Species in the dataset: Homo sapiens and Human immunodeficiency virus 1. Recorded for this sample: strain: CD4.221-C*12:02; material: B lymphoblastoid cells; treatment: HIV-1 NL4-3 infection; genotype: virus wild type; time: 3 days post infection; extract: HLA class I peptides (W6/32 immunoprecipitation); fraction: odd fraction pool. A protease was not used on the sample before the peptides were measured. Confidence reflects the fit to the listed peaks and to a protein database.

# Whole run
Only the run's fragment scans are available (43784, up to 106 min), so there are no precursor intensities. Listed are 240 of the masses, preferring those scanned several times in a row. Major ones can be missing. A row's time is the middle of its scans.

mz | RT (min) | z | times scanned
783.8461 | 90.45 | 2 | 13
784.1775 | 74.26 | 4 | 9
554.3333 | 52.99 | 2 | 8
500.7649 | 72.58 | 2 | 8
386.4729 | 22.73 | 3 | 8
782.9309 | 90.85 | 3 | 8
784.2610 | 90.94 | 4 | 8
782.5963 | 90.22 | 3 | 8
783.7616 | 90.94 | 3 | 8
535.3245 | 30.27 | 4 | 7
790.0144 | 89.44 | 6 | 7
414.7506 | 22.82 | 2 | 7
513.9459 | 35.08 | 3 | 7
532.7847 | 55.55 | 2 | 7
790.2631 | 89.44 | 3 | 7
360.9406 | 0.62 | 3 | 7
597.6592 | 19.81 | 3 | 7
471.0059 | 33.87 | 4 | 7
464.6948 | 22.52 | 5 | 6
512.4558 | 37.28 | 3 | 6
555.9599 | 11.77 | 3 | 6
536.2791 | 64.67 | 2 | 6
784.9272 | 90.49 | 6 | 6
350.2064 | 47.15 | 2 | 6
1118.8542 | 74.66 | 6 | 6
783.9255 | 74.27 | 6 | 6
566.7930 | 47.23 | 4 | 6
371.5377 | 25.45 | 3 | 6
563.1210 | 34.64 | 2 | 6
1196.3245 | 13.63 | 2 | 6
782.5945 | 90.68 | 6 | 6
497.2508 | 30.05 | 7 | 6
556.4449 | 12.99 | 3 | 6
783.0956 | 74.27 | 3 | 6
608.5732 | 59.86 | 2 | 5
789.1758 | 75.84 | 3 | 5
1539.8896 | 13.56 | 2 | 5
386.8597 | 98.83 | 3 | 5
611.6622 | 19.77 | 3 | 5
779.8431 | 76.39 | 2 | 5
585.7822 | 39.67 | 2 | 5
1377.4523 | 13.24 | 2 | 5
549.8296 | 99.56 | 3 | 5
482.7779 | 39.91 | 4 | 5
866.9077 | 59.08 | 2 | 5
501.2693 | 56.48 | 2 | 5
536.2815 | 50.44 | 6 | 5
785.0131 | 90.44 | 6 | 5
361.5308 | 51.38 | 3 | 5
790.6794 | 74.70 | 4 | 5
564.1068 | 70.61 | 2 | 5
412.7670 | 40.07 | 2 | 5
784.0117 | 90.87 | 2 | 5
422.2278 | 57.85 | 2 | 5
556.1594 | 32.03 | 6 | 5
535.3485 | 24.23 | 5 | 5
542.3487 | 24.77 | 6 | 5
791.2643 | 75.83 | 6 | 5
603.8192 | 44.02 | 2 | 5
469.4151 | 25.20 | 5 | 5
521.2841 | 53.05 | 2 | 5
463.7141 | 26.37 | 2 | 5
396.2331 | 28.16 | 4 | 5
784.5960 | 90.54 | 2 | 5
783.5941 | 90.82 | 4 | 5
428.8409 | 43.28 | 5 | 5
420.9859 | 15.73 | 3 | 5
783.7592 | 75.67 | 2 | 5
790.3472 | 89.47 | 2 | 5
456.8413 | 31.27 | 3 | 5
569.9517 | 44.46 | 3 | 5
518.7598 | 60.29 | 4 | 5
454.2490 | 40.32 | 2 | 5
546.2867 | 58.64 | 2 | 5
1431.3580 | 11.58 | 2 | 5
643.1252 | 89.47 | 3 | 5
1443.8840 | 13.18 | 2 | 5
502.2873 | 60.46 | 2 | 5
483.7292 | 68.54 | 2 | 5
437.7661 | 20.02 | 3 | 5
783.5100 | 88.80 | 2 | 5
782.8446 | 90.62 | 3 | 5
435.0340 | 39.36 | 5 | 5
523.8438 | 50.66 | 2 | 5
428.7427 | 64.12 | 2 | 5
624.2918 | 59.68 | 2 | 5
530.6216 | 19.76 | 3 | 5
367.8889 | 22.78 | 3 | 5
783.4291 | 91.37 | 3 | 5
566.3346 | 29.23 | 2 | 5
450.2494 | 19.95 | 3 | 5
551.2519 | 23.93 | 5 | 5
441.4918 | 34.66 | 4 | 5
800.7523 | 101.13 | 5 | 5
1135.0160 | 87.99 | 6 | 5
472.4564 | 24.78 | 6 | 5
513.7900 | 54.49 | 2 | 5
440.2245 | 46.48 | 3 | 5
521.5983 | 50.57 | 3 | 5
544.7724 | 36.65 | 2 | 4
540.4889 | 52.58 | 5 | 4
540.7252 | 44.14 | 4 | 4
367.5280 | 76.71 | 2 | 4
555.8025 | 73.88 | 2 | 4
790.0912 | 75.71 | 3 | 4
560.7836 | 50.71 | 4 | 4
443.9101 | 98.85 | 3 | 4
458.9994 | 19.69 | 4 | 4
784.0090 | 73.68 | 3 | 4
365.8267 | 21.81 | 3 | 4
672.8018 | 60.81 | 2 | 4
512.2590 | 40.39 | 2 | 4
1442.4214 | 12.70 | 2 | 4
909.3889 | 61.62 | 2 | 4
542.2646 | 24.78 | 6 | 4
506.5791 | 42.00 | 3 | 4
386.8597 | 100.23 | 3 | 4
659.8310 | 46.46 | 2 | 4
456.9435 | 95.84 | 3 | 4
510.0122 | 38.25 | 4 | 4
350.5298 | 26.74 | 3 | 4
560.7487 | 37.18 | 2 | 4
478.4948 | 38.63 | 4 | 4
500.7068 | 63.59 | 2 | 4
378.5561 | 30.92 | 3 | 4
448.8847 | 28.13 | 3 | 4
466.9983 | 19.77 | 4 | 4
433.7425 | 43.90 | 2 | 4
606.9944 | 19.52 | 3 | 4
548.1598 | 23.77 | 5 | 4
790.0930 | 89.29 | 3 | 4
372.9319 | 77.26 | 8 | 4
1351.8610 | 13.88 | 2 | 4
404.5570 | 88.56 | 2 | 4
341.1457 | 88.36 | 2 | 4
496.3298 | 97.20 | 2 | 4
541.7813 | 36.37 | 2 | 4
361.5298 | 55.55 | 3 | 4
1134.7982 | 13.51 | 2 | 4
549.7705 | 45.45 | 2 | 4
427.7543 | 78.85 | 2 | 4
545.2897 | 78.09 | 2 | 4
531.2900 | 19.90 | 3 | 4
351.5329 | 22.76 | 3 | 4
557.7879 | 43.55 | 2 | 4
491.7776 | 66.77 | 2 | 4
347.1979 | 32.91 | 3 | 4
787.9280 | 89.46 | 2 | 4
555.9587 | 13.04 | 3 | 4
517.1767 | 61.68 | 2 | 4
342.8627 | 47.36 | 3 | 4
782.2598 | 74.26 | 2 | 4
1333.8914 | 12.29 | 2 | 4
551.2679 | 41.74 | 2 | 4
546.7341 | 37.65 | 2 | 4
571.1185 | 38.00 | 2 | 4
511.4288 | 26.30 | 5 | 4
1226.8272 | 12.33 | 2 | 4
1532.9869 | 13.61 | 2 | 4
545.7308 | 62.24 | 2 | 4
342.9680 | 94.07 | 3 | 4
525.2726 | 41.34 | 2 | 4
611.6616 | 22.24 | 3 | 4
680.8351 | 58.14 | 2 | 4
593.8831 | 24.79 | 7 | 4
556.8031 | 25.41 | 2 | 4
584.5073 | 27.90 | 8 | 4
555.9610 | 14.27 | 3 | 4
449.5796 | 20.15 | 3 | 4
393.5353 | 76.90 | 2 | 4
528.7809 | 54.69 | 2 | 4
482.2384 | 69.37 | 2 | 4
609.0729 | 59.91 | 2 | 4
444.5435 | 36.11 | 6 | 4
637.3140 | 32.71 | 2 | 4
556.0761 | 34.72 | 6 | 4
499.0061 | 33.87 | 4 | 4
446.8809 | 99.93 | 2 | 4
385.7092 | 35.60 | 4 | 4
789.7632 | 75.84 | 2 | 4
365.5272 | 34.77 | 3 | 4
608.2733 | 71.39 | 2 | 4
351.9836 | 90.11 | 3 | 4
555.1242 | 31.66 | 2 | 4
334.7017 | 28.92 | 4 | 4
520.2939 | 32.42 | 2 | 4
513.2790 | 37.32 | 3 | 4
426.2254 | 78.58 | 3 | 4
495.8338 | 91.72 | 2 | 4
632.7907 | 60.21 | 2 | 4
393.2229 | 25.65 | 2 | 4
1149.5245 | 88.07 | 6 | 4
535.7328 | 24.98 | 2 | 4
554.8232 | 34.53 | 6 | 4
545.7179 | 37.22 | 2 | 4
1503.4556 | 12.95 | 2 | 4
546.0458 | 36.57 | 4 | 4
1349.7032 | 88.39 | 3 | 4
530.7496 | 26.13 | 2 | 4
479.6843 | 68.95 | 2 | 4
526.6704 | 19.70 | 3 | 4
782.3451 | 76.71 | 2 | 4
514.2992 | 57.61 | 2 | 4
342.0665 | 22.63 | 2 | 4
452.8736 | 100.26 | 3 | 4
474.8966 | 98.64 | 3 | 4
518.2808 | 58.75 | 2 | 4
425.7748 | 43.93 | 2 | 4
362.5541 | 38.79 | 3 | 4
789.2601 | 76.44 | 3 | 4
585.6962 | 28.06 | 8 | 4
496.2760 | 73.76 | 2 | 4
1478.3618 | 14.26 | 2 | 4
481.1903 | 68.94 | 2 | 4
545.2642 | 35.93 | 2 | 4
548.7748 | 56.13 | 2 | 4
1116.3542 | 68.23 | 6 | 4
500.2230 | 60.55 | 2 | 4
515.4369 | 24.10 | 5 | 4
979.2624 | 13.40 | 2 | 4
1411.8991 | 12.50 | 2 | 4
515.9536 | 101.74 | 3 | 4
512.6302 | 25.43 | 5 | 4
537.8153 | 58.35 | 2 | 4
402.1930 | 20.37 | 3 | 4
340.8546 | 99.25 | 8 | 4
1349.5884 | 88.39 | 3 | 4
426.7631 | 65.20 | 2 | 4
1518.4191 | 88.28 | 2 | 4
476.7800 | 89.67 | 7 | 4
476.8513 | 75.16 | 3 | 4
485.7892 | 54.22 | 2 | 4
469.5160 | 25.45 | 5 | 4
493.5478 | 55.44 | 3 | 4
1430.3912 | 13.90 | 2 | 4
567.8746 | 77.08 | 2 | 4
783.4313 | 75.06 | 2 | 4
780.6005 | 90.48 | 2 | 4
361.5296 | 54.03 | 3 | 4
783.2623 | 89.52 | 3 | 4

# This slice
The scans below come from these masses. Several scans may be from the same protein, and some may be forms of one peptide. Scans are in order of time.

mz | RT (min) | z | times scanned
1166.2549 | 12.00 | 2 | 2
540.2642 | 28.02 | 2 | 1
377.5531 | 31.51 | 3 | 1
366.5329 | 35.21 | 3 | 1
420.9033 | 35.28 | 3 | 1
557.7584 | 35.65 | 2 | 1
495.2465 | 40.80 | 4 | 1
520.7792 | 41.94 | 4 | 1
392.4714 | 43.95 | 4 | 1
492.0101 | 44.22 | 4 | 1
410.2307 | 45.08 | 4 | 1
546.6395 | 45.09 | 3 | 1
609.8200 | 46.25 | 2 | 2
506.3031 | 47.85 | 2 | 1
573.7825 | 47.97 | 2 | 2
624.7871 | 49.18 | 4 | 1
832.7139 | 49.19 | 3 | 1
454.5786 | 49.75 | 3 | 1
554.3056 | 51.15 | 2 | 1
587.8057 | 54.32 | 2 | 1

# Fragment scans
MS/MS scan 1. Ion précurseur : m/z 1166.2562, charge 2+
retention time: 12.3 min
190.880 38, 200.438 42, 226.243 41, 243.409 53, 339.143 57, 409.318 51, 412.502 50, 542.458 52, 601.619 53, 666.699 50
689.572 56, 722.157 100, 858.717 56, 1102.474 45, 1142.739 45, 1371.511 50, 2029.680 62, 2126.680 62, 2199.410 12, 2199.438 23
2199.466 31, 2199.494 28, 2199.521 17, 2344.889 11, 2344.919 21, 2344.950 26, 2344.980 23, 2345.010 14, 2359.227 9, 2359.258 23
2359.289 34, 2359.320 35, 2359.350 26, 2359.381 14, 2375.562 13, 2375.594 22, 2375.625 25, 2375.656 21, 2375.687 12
Assigned peaks: no ion series assigned
Peptide candidates: no reliable match

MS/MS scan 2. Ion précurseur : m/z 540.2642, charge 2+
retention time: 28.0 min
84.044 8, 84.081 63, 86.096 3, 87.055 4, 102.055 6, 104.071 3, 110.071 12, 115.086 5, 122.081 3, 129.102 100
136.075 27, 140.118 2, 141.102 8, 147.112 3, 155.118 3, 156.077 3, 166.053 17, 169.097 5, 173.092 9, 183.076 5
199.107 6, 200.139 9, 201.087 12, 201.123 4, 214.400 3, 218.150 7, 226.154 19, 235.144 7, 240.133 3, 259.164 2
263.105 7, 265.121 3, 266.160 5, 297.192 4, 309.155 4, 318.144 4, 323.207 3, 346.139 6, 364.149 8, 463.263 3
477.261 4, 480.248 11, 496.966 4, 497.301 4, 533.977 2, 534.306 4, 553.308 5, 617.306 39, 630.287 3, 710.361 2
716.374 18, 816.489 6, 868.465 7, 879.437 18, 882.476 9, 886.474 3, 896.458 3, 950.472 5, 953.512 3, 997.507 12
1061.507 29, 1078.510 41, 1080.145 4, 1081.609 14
Assigned peaks: Imm-E-H2O 84.044, Imm-K-NH3 84.081, a_1 102.055, Imm-H 110.071, Imm-Y 136.075, y_1 166.053, a_2 173.092, b_2-H2O 183.076, b_2 201.087, y_2-CH4SO 201.123, y_2 265.121, y_5(2+) 309.155, b_3-H2O 346.139, b_3 364.149, y_4 480.248, y_5-CH4SO 553.308, y_5 617.306, b_6-H2O 710.361, y_6 716.374, y_7 879.437, y_8-CH4SO 886.474, b_8-H2O 896.458, y_8 950.472
Peptide candidates:
  EAYVHKSVM[+15.9949] (99%)
Protein: Protein mago nashi homolog 2 (MAGOHB, Q96A72) (or a close relative)

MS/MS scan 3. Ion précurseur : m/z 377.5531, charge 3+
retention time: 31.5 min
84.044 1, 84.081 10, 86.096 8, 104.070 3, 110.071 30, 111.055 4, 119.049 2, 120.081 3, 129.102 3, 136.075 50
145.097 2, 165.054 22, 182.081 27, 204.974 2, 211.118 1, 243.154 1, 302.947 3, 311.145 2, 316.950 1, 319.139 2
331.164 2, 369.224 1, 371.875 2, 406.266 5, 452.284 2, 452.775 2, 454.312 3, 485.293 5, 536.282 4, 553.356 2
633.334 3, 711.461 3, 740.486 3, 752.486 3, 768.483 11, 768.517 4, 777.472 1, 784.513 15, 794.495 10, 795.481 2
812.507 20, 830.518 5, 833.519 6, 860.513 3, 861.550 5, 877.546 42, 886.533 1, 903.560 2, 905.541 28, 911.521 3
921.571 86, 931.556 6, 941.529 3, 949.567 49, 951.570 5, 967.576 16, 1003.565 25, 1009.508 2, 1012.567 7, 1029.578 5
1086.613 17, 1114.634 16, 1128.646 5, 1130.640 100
Assigned peaks: Imm-L/I 86.096, Imm-H 110.071, Imm-Y 136.075, a_2 145.097, y_1 182.081, y_2 319.139, prec-NH3(3+) 371.875, b_4 485.293, b_6 711.461, a_7 784.513, b_7-H2O 794.495, b_7-NH3 795.481, b_7 812.507, a_8 921.571, b_8-H2O 931.556, y_7-NH3 941.529, b_8 949.567, y_8-NH3 1012.567, prec 1130.640
Peptide candidates:
  TARRLLTHY (99%)
Protein: Vacuolar protein sorting-associated protein 51 homolog (VPS51, Q9UID3)

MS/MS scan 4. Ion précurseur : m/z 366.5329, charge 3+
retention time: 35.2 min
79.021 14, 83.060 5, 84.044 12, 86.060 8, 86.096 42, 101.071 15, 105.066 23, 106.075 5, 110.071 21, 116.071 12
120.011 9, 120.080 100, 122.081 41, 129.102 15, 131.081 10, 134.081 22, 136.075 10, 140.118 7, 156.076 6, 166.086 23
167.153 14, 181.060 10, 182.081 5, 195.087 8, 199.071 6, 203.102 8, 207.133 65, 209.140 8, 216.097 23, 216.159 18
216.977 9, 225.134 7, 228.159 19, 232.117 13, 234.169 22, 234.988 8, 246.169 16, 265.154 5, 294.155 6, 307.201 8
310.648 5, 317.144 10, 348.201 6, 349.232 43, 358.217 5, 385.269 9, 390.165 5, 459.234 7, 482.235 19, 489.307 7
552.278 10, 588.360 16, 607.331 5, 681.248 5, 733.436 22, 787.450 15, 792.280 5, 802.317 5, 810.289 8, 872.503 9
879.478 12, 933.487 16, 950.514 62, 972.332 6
Assigned peaks: Imm-Q-NH3 84.044, Imm-L/I 86.096, Imm-Q 101.071, Imm-F 120.080, Imm-Y 136.075, y_1 182.081, y_4 482.235, y_7 879.478, y_8-NH3 933.487, y_8 950.514
Peptide candidates:
  FARQLGSRY (90%)
Protein: Vacuolar protein sorting-associated protein 51 homolog (VPS51, Q9UID3)

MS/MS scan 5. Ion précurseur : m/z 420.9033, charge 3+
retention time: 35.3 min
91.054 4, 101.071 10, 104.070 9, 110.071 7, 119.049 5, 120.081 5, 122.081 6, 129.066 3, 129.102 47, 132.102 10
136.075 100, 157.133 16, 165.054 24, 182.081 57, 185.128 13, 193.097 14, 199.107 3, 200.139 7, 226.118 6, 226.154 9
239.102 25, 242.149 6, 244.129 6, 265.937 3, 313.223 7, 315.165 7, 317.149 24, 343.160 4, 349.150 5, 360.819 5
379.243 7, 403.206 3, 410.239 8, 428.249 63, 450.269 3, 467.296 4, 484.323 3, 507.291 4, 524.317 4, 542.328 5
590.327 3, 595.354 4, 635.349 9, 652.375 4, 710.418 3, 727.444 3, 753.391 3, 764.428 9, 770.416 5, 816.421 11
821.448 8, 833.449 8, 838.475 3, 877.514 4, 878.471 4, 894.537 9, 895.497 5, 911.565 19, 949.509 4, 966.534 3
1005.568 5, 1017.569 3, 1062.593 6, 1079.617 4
Assigned peaks: Imm-Q 101.071, Imm-Y 136.075, a_2 157.133, y_1 182.081, b_2 185.128, internal AK 200.139, internal PK 226.154, y_2 239.102, internal LQ 242.149, internal KD 244.129, b_3 313.223, internal AKD 315.165, y_3-H2O 349.150, b_4-H2O 410.239, b_4 428.249, internal PKLQ 467.296, b_5-H2O 507.291, internal PKLQQ 595.354, internal PKLQQG 652.375, y_7-NH3 816.421, y_7 833.449, b_8-NH3 877.514, b_8 894.537, b_9-NH3 1005.568, b_10-NH3 1062.593, b_10 1079.617
Peptide candidates:
  LAKDPKLQQGY (99%)
Protein: Palmitoyl-protein thioesterase 1 (PPT1, P50897)

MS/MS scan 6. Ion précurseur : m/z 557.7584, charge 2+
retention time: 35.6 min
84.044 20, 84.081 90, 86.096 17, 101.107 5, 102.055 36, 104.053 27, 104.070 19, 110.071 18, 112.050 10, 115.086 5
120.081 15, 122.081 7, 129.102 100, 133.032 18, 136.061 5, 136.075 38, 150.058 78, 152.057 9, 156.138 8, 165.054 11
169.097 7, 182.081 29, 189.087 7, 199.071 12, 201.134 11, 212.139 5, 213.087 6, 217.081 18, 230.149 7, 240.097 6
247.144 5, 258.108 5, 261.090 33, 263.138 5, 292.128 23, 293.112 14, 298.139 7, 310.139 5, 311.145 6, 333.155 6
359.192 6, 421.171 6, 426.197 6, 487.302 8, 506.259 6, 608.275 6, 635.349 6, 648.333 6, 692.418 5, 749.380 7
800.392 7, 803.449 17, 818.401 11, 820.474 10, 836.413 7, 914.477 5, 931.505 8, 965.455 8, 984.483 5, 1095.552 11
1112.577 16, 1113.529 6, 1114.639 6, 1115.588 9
Assigned peaks: Imm-E-H2O 84.044, Imm-K-NH3 84.081, a_1 101.107, Imm-E 102.055, Imm-M 104.053, Imm-Y 136.075, y_1 150.058, y_2-H2O 261.090, internal YQE 421.171, b_5 648.333, b_6 749.380, b_7-H2O 818.401, b_7 836.413, b_8 965.455
Peptide candidates:
  KVYQETSEM (95%)
Protein: Myeloid leukemia factor 2 (MLF2, Q15773)

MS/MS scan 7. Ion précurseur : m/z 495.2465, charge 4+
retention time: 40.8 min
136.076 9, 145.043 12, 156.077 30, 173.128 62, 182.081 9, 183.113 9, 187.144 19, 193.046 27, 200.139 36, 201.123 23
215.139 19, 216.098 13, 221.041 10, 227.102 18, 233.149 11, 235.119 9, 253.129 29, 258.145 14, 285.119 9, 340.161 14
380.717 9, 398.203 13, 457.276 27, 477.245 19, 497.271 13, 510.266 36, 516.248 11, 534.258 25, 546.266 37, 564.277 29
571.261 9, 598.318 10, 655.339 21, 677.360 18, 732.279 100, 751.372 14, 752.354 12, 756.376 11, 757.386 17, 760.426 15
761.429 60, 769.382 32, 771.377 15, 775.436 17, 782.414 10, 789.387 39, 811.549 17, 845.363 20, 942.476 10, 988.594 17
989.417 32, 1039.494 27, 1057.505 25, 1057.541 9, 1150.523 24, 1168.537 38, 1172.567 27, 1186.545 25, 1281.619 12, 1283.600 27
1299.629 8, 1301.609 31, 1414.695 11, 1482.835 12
Assigned peaks: y_2-H2O 227.102, b_4 477.245, b_5-H2O 546.266, b_5 564.277, b_6 677.360, y_13(2+) 751.372, y_7 782.414, y_9 1057.541, y_10 1172.567, y_11-H2O 1283.600, y_11 1301.609, y_12 1414.695
Peptide candidates:
  KSNFSLEDFQHSKGKEP (90%)
Protein: 3-keto-steroid reductase/17-beta-hydroxysteroid dehydrogenase 7 (HSD17B7, P56937)

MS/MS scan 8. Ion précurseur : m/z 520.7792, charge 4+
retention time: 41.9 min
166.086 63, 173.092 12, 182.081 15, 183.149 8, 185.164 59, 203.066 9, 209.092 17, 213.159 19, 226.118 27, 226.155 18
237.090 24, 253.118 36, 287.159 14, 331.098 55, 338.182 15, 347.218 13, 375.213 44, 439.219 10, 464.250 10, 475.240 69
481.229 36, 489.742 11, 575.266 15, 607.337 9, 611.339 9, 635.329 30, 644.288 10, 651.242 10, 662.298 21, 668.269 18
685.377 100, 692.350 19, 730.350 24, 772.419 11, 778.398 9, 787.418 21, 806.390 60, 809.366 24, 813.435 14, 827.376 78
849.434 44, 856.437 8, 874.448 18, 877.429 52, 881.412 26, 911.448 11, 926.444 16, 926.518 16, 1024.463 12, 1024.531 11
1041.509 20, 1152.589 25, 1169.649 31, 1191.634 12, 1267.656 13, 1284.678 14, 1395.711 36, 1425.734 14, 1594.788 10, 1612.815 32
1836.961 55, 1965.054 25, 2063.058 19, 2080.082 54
Assigned peaks: b_2-H2O 226.118, y_2 338.182, y_3 475.240, y_5 685.377, y_6 813.435, y_7 926.518, y_9 1191.634, b_10 1267.656, b_11 1395.711, y_11 1425.734, y_12-NH3 1594.788, y_14 1836.961, y_15 1965.054, prec 2080.082
Peptide candidates:
  DKPKWYAHQLQPIHYR (99%)
Protein: MAP kinase-activating death domain protein (MADD, Q8WXG6)

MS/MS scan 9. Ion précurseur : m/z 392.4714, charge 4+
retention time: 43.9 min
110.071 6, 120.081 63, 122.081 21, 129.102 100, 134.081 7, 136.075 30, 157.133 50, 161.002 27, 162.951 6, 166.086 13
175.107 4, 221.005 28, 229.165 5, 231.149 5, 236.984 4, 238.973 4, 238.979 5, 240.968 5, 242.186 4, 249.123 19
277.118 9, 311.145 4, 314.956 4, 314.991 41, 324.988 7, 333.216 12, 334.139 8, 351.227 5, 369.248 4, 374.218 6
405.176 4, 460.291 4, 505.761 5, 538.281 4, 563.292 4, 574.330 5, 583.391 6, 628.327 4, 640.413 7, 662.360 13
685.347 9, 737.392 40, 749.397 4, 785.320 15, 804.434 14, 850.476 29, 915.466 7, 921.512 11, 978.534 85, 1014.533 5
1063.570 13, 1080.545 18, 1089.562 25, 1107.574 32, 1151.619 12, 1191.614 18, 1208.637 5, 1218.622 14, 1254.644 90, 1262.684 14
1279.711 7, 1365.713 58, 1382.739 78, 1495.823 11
Assigned peaks: Imm-F 120.081, Imm-Y 136.075, a_2 157.133, y_2 175.107, internal IK 242.186, internal FE-CO 249.123, internal FE 277.118, internal FEG 334.139, internal FEGA 405.176, b_4 460.291, internal YRKD 563.292, y_5 574.330, y_6 737.392, y_7 850.476, y_8 921.512, y_9 978.534, y_10-H2O 1089.562, y_10 1107.574, y_11 1254.644, y_12-NH3 1365.713, y_12 1382.739, y_13 1495.823
Peptide candidates:
  AIKFEGAIYRKDVG (99%)
Protein: Trifunctional purine biosynthetic protein adenosine-3 (GART, P22102)

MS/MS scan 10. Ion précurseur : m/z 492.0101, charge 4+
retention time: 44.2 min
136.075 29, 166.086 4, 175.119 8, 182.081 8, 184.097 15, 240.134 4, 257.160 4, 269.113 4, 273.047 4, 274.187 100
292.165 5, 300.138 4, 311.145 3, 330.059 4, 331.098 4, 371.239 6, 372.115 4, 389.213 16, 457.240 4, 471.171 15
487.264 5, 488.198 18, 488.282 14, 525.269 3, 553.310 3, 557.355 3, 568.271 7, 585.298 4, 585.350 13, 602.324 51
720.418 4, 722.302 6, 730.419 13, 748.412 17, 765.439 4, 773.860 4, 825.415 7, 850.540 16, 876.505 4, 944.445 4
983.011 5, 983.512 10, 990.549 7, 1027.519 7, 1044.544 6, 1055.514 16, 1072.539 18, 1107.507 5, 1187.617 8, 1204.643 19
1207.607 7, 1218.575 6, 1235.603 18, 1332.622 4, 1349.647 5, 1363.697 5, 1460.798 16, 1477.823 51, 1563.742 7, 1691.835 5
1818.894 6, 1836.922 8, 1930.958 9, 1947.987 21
Assigned peaks: Imm-Y 136.075, y_1 175.119, b_2-H2O 240.134, y_2-NH3 257.160, y_2 274.187, internal YK 292.165, y_3 389.213, internal KNVD 457.240, b_4-NH3 471.171, b_4 488.198, y_4 488.282, y_5-NH3 585.298, y_5 602.324, y_6 730.419, prec(2+) 983.011, prec(2+) 13C 983.512, a_9 1044.544, b_9-NH3 1055.514, b_9 1072.539, a_10 1207.607, b_10-NH3 1218.575, b_10 1235.603, b_11 1363.697, y_12-NH3 1460.798, y_12 1477.823, b_14 1691.835, y_15-H2O 1818.894, y_15 1836.922
Peptide candidates:
  KEDDFRAPLYKNVDVR (99%)
Protein: Palmitoyltransferase ZDHHC8 (ZDHHC8, Q9ULC8)

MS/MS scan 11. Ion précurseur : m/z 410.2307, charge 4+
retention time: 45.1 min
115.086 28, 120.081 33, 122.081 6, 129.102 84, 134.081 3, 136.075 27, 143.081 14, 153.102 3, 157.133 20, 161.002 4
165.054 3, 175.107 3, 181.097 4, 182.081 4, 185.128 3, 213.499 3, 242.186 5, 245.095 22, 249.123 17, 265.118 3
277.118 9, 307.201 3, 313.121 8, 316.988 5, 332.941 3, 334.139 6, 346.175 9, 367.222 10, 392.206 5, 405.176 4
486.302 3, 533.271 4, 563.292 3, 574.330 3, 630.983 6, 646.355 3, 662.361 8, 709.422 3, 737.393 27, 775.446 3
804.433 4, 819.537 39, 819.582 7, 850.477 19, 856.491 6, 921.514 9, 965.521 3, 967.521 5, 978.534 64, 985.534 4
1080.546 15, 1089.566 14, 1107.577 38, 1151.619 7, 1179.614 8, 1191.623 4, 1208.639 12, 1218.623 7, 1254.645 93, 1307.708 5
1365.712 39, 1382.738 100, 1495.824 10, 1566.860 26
Against scan 9, the neutral mass is about 71.04 Da heavier. Shared peaks include that scan's y_6, y_7, y_8, y_9, y_10, y_11, y_12 and y_13.
Assigned peaks: a_2 115.086, Imm-F 120.081, Imm-Y 136.075, b_2 143.081, internal AI-CO 157.133, y_2 175.107, internal AI 185.128, internal IK 242.186, internal FE-CO 249.123, internal FE 277.118, internal FEG 334.139, internal FEGA 405.176, internal YRKD 563.292, y_5 574.330, y_6 737.393, y_7 850.477, y_8 921.514, y_9 978.534, y_10-H2O 1089.566, y_10 1107.577, y_11 1254.645, y_12-NH3 1365.712, y_12 1382.738, y_13 1495.824, y_14 1566.860
Peptide candidates:
  AAIKFEGAIYRKDVG (99%)
Protein: Trifunctional purine biosynthetic protein adenosine-3 (GART, P22102)

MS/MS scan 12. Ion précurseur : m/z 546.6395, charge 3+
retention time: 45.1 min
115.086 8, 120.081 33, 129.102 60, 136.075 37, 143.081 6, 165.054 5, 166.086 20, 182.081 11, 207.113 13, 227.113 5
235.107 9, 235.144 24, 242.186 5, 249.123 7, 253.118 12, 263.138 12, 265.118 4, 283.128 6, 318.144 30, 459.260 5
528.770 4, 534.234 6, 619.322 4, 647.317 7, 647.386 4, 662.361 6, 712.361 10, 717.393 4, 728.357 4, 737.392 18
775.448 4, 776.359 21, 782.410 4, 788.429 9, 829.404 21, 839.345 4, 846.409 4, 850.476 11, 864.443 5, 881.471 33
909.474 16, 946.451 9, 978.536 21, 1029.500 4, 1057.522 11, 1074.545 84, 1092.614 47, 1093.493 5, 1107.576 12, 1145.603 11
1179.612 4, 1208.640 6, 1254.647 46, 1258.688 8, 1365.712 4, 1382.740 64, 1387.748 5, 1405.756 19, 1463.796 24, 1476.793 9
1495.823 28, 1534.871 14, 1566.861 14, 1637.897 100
Same neutral mass as scan 11, at another charge and at about the same time. Shared peaks include that scan's y_6, y_7, y_9, y_10, y_11, y_12, y_13 and y_14.
Assigned peaks: a_2 115.086, Imm-F 120.081, Imm-Y 136.075, b_2 143.081, b_7 717.393, y_6 737.392, b_8 788.429, y_7 850.476, y_9 978.536, y_10 1107.576, y_11 1254.647, y_12-NH3 1365.712, y_12 1382.740, b_13 1463.796, y_13 1495.823, y_14 1566.861, prec 1637.897
Peptide candidates:
  AAIKFEGAIYRKDVG (99%)
Protein: Trifunctional purine biosynthetic protein adenosine-3 (GART, P22102)

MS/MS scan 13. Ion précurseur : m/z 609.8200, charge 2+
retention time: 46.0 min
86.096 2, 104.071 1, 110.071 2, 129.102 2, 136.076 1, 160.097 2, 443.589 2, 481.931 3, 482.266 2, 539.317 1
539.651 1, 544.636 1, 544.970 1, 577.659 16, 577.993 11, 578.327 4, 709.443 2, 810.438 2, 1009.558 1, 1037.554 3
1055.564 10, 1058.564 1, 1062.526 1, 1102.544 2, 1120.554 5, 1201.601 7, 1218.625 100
Assigned peaks: no ion series assigned
Peptide candidates: none found

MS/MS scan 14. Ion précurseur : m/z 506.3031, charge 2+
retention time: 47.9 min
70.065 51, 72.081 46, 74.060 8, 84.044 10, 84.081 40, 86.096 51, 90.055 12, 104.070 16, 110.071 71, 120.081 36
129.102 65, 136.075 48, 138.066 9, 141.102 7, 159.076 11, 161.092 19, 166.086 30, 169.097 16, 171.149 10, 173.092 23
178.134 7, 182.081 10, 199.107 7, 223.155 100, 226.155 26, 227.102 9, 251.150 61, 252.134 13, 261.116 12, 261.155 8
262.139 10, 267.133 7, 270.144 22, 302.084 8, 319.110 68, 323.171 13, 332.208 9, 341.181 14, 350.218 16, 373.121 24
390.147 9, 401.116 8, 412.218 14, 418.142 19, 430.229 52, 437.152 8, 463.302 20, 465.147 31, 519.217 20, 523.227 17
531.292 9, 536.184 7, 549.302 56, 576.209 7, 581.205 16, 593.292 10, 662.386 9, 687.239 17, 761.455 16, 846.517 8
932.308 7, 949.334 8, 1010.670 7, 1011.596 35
Assigned peaks: Imm-P 70.065, Imm-V 72.081, Imm-T 74.060, Imm-K-NH3 84.081, Imm-L/I 86.096, Imm-H 110.071, Imm-F 120.081, internal GT 159.076, y_1 166.086, a_2 223.155, internal PK 226.155, b_2 251.150, y_2 267.133, b_3-H2O 332.208, b_3 350.218, b_4 463.302, y_5-H2O 531.292, y_5 549.302, y_6 662.386, y_7 761.455, b_8 846.517, prec 1011.596
Peptide candidates:
  HIVIPKGTF (99%)
Protein: Histone-lysine N-methyltransferase 2C (KMT2C, Q8NEZ4)

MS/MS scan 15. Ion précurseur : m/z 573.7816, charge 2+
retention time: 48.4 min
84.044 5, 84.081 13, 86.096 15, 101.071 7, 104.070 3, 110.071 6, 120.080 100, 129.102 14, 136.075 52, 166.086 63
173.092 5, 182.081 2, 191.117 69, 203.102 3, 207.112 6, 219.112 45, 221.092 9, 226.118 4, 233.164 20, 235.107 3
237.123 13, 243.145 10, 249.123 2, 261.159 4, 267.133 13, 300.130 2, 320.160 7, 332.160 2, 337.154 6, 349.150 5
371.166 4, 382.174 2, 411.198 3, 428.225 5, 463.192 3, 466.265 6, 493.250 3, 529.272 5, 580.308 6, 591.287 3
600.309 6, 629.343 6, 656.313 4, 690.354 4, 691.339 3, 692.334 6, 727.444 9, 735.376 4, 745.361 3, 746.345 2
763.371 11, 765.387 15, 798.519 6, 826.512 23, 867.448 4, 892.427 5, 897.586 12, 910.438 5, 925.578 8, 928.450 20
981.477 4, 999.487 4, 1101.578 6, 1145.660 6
Assigned peaks: Imm-Q-NH3 84.044, Imm-K-NH3 84.081, Imm-Q 101.071, Imm-F 120.080, Imm-Y 136.075, y_1 166.086, internal TA 173.092, a_2 191.117, internal AY-CO 207.112, b_2 219.112, internal YG 221.092, internal AY 235.107, y_2 237.123, internal NK 243.145, internal GQN 300.130, y_3-H2O 320.160, internal YGQ 349.150, b_3 382.174, internal GQNK 428.225, internal YGQN 463.192, y_4 466.265, y_5 580.308, y_6-H2O 690.354, y_6-NH3 691.339, y_7 765.387, b_8-H2O 892.427, b_8 910.438, y_8 928.450, b_9 981.477, y_9 999.487
Peptide candidates:
  FAYGQNKTAF (99%)
Protein: Nuclear pore complex protein Nup98-Nup96 (NUP98, P52948)

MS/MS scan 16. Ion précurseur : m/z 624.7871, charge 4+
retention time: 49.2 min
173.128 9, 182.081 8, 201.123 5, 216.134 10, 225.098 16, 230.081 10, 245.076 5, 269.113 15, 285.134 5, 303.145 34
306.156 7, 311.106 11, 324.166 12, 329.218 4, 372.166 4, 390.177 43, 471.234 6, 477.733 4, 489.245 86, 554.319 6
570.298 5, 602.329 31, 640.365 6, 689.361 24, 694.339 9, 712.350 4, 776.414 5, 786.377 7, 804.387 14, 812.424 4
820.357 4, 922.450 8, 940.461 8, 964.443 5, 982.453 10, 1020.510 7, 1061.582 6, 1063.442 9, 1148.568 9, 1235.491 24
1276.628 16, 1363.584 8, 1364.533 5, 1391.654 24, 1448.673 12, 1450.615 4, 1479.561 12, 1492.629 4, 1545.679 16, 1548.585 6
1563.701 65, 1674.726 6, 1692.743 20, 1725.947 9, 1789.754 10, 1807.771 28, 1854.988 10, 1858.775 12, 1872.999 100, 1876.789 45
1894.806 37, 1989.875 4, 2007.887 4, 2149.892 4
Assigned peaks: a_2 173.128, b_2 201.123, internal SK 216.134, internal SH 225.098, internal DE 245.076, y_2-H2O 285.134, y_2 303.145, internal VSH-H2O 306.156, internal VSH 324.166, b_3 329.218, y_3-H2O 372.166, y_3 390.177, y_4-H2O 471.234, y_4 489.245, y_5 602.329, b_6 640.365, y_6 689.361, y_7-H2O 786.377, y_7 804.387, b_9 1020.510, b_10 1148.568, b_11 1276.628, b_12 1391.654, b_13 1448.673, b_14-H2O 1545.679, b_14 1563.701, b_15-H2O 1674.726, b_15 1692.743, b_16-H2O 1789.754, b_16 1807.771, b_17-H2O 1876.789, b_17 1894.806, b_18-H2O 1989.875, b_18 2007.887, y_19-H2O 2149.892
Peptide candidates:
  LSKPVDENHQQDGDEDSLVSHF (99%)
Protein: Nuclear pore complex protein Nup98-Nup96 (NUP98, P52948)

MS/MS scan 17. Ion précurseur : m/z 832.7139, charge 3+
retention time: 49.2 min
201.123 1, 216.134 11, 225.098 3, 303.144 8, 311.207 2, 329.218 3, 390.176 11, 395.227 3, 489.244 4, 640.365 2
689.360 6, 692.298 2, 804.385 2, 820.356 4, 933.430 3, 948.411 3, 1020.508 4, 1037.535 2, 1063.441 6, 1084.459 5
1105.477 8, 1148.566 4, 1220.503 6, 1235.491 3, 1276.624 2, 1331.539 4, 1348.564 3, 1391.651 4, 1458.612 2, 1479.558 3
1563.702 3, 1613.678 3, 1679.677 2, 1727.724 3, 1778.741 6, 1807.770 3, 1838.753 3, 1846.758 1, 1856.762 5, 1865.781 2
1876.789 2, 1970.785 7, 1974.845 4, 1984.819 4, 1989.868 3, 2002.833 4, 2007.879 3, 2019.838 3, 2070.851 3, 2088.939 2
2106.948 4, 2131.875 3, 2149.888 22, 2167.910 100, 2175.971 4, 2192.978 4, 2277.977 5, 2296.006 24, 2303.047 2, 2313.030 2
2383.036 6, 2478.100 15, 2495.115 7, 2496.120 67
Same neutral mass as scan 16, in a different charge state and at about the same time. The peaks in common include scan 16's b_14, b_16, b_18, y_2, y_3, y_4, y_6 and y_7.
Assigned peaks: b_2 201.123, internal SK 216.134, internal SH 225.098, y_2 303.144, b_3-H2O 311.207, b_3 329.218, y_3 390.176, y_4 489.244, b_6 640.365, y_6 689.360, internal PVDENH 692.298, y_7 804.385, y_8 933.430, b_9 1020.508, y_19(2+) 1084.459, y_10 1105.477, b_10 1148.566, y_11 1220.503, b_11 1276.624, y_12-NH3 1331.539, y_12 1348.564, b_12 1391.651, y_13-H2O 1458.612, b_14 1563.702, y_14 1613.678, y_15 1727.724, b_16 1807.770, y_16-H2O 1838.753, y_16 1856.762, b_17-H2O 1876.789, b_18-H2O 1989.868, b_18 2007.879, y_18 2070.851, b_19-H2O 2088.939, b_19 2106.948, y_19-H2O 2149.888, y_19 2167.910, b_20-H2O 2175.971, y_20-H2O 2277.977, y_20 2296.006, b_21-H2O 2313.030, y_21 2383.036, prec 2496.120
Peptide candidates:
  LSKPVDENHQQDGDEDSLVSHF (99%)
Protein: Nuclear pore complex protein Nup98-Nup96 (NUP98, P52948)

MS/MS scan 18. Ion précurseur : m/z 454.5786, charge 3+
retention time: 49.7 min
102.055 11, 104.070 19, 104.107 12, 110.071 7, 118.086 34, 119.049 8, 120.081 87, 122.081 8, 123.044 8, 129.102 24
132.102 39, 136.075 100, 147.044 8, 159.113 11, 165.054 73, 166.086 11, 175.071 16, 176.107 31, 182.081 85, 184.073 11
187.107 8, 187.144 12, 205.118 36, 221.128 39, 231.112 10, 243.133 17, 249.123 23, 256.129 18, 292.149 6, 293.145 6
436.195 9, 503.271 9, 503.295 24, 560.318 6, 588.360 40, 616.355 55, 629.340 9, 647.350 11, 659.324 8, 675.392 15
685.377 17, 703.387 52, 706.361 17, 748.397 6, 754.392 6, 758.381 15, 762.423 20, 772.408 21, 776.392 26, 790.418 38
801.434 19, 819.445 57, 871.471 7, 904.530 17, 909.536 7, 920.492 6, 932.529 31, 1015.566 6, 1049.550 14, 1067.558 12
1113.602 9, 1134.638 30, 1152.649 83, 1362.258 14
Assigned peaks: Imm-F 120.081, Imm-Y 136.075, y_1 182.081, a_2 221.128, b_2-H2O 231.112, b_2 249.123, b_10-H2O 1049.550, b_10 1067.558, y_10 1113.602
Peptide candidates:
  FTIGRKGYGSIY (85%)
  something else (15%)
Protein: Nuclear pore complex protein Nup98-Nup96 (NUP98, P52948)
Probable co-eluting peptide: AARFGISSV (2+), giving y_1 118.086, y_2 205.118, y_3 292.149, b_5 503.271, b_6 616.355, b_7 703.387, b_8 790.418

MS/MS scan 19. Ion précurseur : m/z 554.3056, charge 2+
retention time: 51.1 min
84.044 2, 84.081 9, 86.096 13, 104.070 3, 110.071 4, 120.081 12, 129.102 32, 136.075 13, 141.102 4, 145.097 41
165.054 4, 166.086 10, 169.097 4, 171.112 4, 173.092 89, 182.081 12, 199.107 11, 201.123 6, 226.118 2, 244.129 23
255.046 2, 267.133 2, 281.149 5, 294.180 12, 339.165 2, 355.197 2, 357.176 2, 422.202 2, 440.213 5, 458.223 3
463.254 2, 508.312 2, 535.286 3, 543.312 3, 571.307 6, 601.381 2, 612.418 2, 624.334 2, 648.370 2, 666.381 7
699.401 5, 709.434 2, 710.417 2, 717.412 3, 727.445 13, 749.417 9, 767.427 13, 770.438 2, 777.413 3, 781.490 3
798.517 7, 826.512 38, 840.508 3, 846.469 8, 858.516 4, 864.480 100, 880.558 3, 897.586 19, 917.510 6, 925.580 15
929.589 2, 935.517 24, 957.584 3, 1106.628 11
Assigned peaks: Imm-K-NH3 84.081, Imm-L/I 86.096, Imm-F 120.081, internal AP-CO 141.102, a_2 145.097, y_1 166.086, internal AP 169.097, internal PT-CO 171.112, b_2 173.092, internal PT 199.107, b_3-H2O 226.118, b_3 244.129, y_2 294.180, internal PTGT 357.176, internal PTGTT 458.223, b_10-NH3(2+) 463.254, y_4 508.312, internal PTGTTI 571.307, y_6-H2O 648.370, y_6 666.381, y_7-H2O 749.417, y_7 767.427, y_8-H2O 846.469, y_8 864.480, y_9-H2O 917.510, y_9 935.517
Peptide candidates:
  TAAPTGTTIKF (99%)
Protein: Nuclear pore complex protein Nup98-Nup96 (NUP98, P52948)
Probable co-eluting peptide: KTRIIDVVY (2+), giving y_1 182.081, y_2 281.149, b_5 612.418, b_6 727.445, b_7 826.512, b_8 925.580

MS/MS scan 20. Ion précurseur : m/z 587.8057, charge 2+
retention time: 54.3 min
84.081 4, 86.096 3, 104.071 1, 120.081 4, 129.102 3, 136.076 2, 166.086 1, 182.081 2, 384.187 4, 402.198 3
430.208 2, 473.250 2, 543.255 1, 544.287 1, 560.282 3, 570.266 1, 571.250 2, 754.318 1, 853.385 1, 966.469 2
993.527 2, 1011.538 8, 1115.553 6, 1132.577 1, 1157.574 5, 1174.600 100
Assigned peaks: no ion series assigned
Peptide candidates: none found

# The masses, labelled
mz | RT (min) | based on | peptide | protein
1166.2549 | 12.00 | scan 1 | unassigned | -
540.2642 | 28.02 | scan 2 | EAYVHKSVM[+15.9949] | MAGOHB (or a close relative)
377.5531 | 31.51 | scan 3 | TARRLLTHY | VPS51
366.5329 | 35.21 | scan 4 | FARQLGSRY | VPS51
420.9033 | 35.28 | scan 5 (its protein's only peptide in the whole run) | LAKDPKLQQGY | PPT1 (rests on one peptide)
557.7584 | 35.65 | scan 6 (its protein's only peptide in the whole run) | KVYQETSEM | MLF2 (rests on one peptide)
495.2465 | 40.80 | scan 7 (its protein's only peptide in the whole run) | KSNFSLEDFQHSKGKEP | HSD17B7 (rests on one peptide)
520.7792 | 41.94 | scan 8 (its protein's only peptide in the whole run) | DKPKWYAHQLQPIHYR | MADD (rests on one peptide)
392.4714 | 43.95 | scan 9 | AIKFEGAIYRKDVG | GART
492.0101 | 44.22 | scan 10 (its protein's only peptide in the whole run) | KEDDFRAPLYKNVDVR | ZDHHC8 (rests on one peptide)
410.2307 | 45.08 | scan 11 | AAIKFEGAIYRKDVG | GART
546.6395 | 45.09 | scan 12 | AAIKFEGAIYRKDVG | GART
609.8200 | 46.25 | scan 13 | unassigned | -
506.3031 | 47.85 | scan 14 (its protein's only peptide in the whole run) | HIVIPKGTF | KMT2C (rests on one peptide)
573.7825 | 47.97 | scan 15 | FAYGQNKTAF | NUP98
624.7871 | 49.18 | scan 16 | LSKPVDENHQQDGDEDSLVSHF | NUP98
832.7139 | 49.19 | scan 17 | LSKPVDENHQQDGDEDSLVSHF | NUP98
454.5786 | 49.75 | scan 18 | FTIGRKGYGSIY | NUP98
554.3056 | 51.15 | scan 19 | TAAPTGTTIKF | NUP98
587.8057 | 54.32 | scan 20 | unassigned | -

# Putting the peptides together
- Scans 3 and 4: 2 peptides of Vacuolar protein sorting-associated protein 51 homolog (VPS51, Q9UID3). These scans cover residues 340-348 and 571-579 of its 782 residues.
- Scans 9, 11 and 12: 2 peptides of Trifunctional purine biosynthetic protein adenosine-3 (GART, P22102). These scans cover residues 408-422 of its 1010 residues.
- Scans 15, 16, 17, 18 and 19: 4 peptides of Nuclear pore complex protein Nup98-Nup96 (NUP98, P52948). These scans cover residues 154-164, 250-259, 637-658 and 765-776 of its 1817 residues.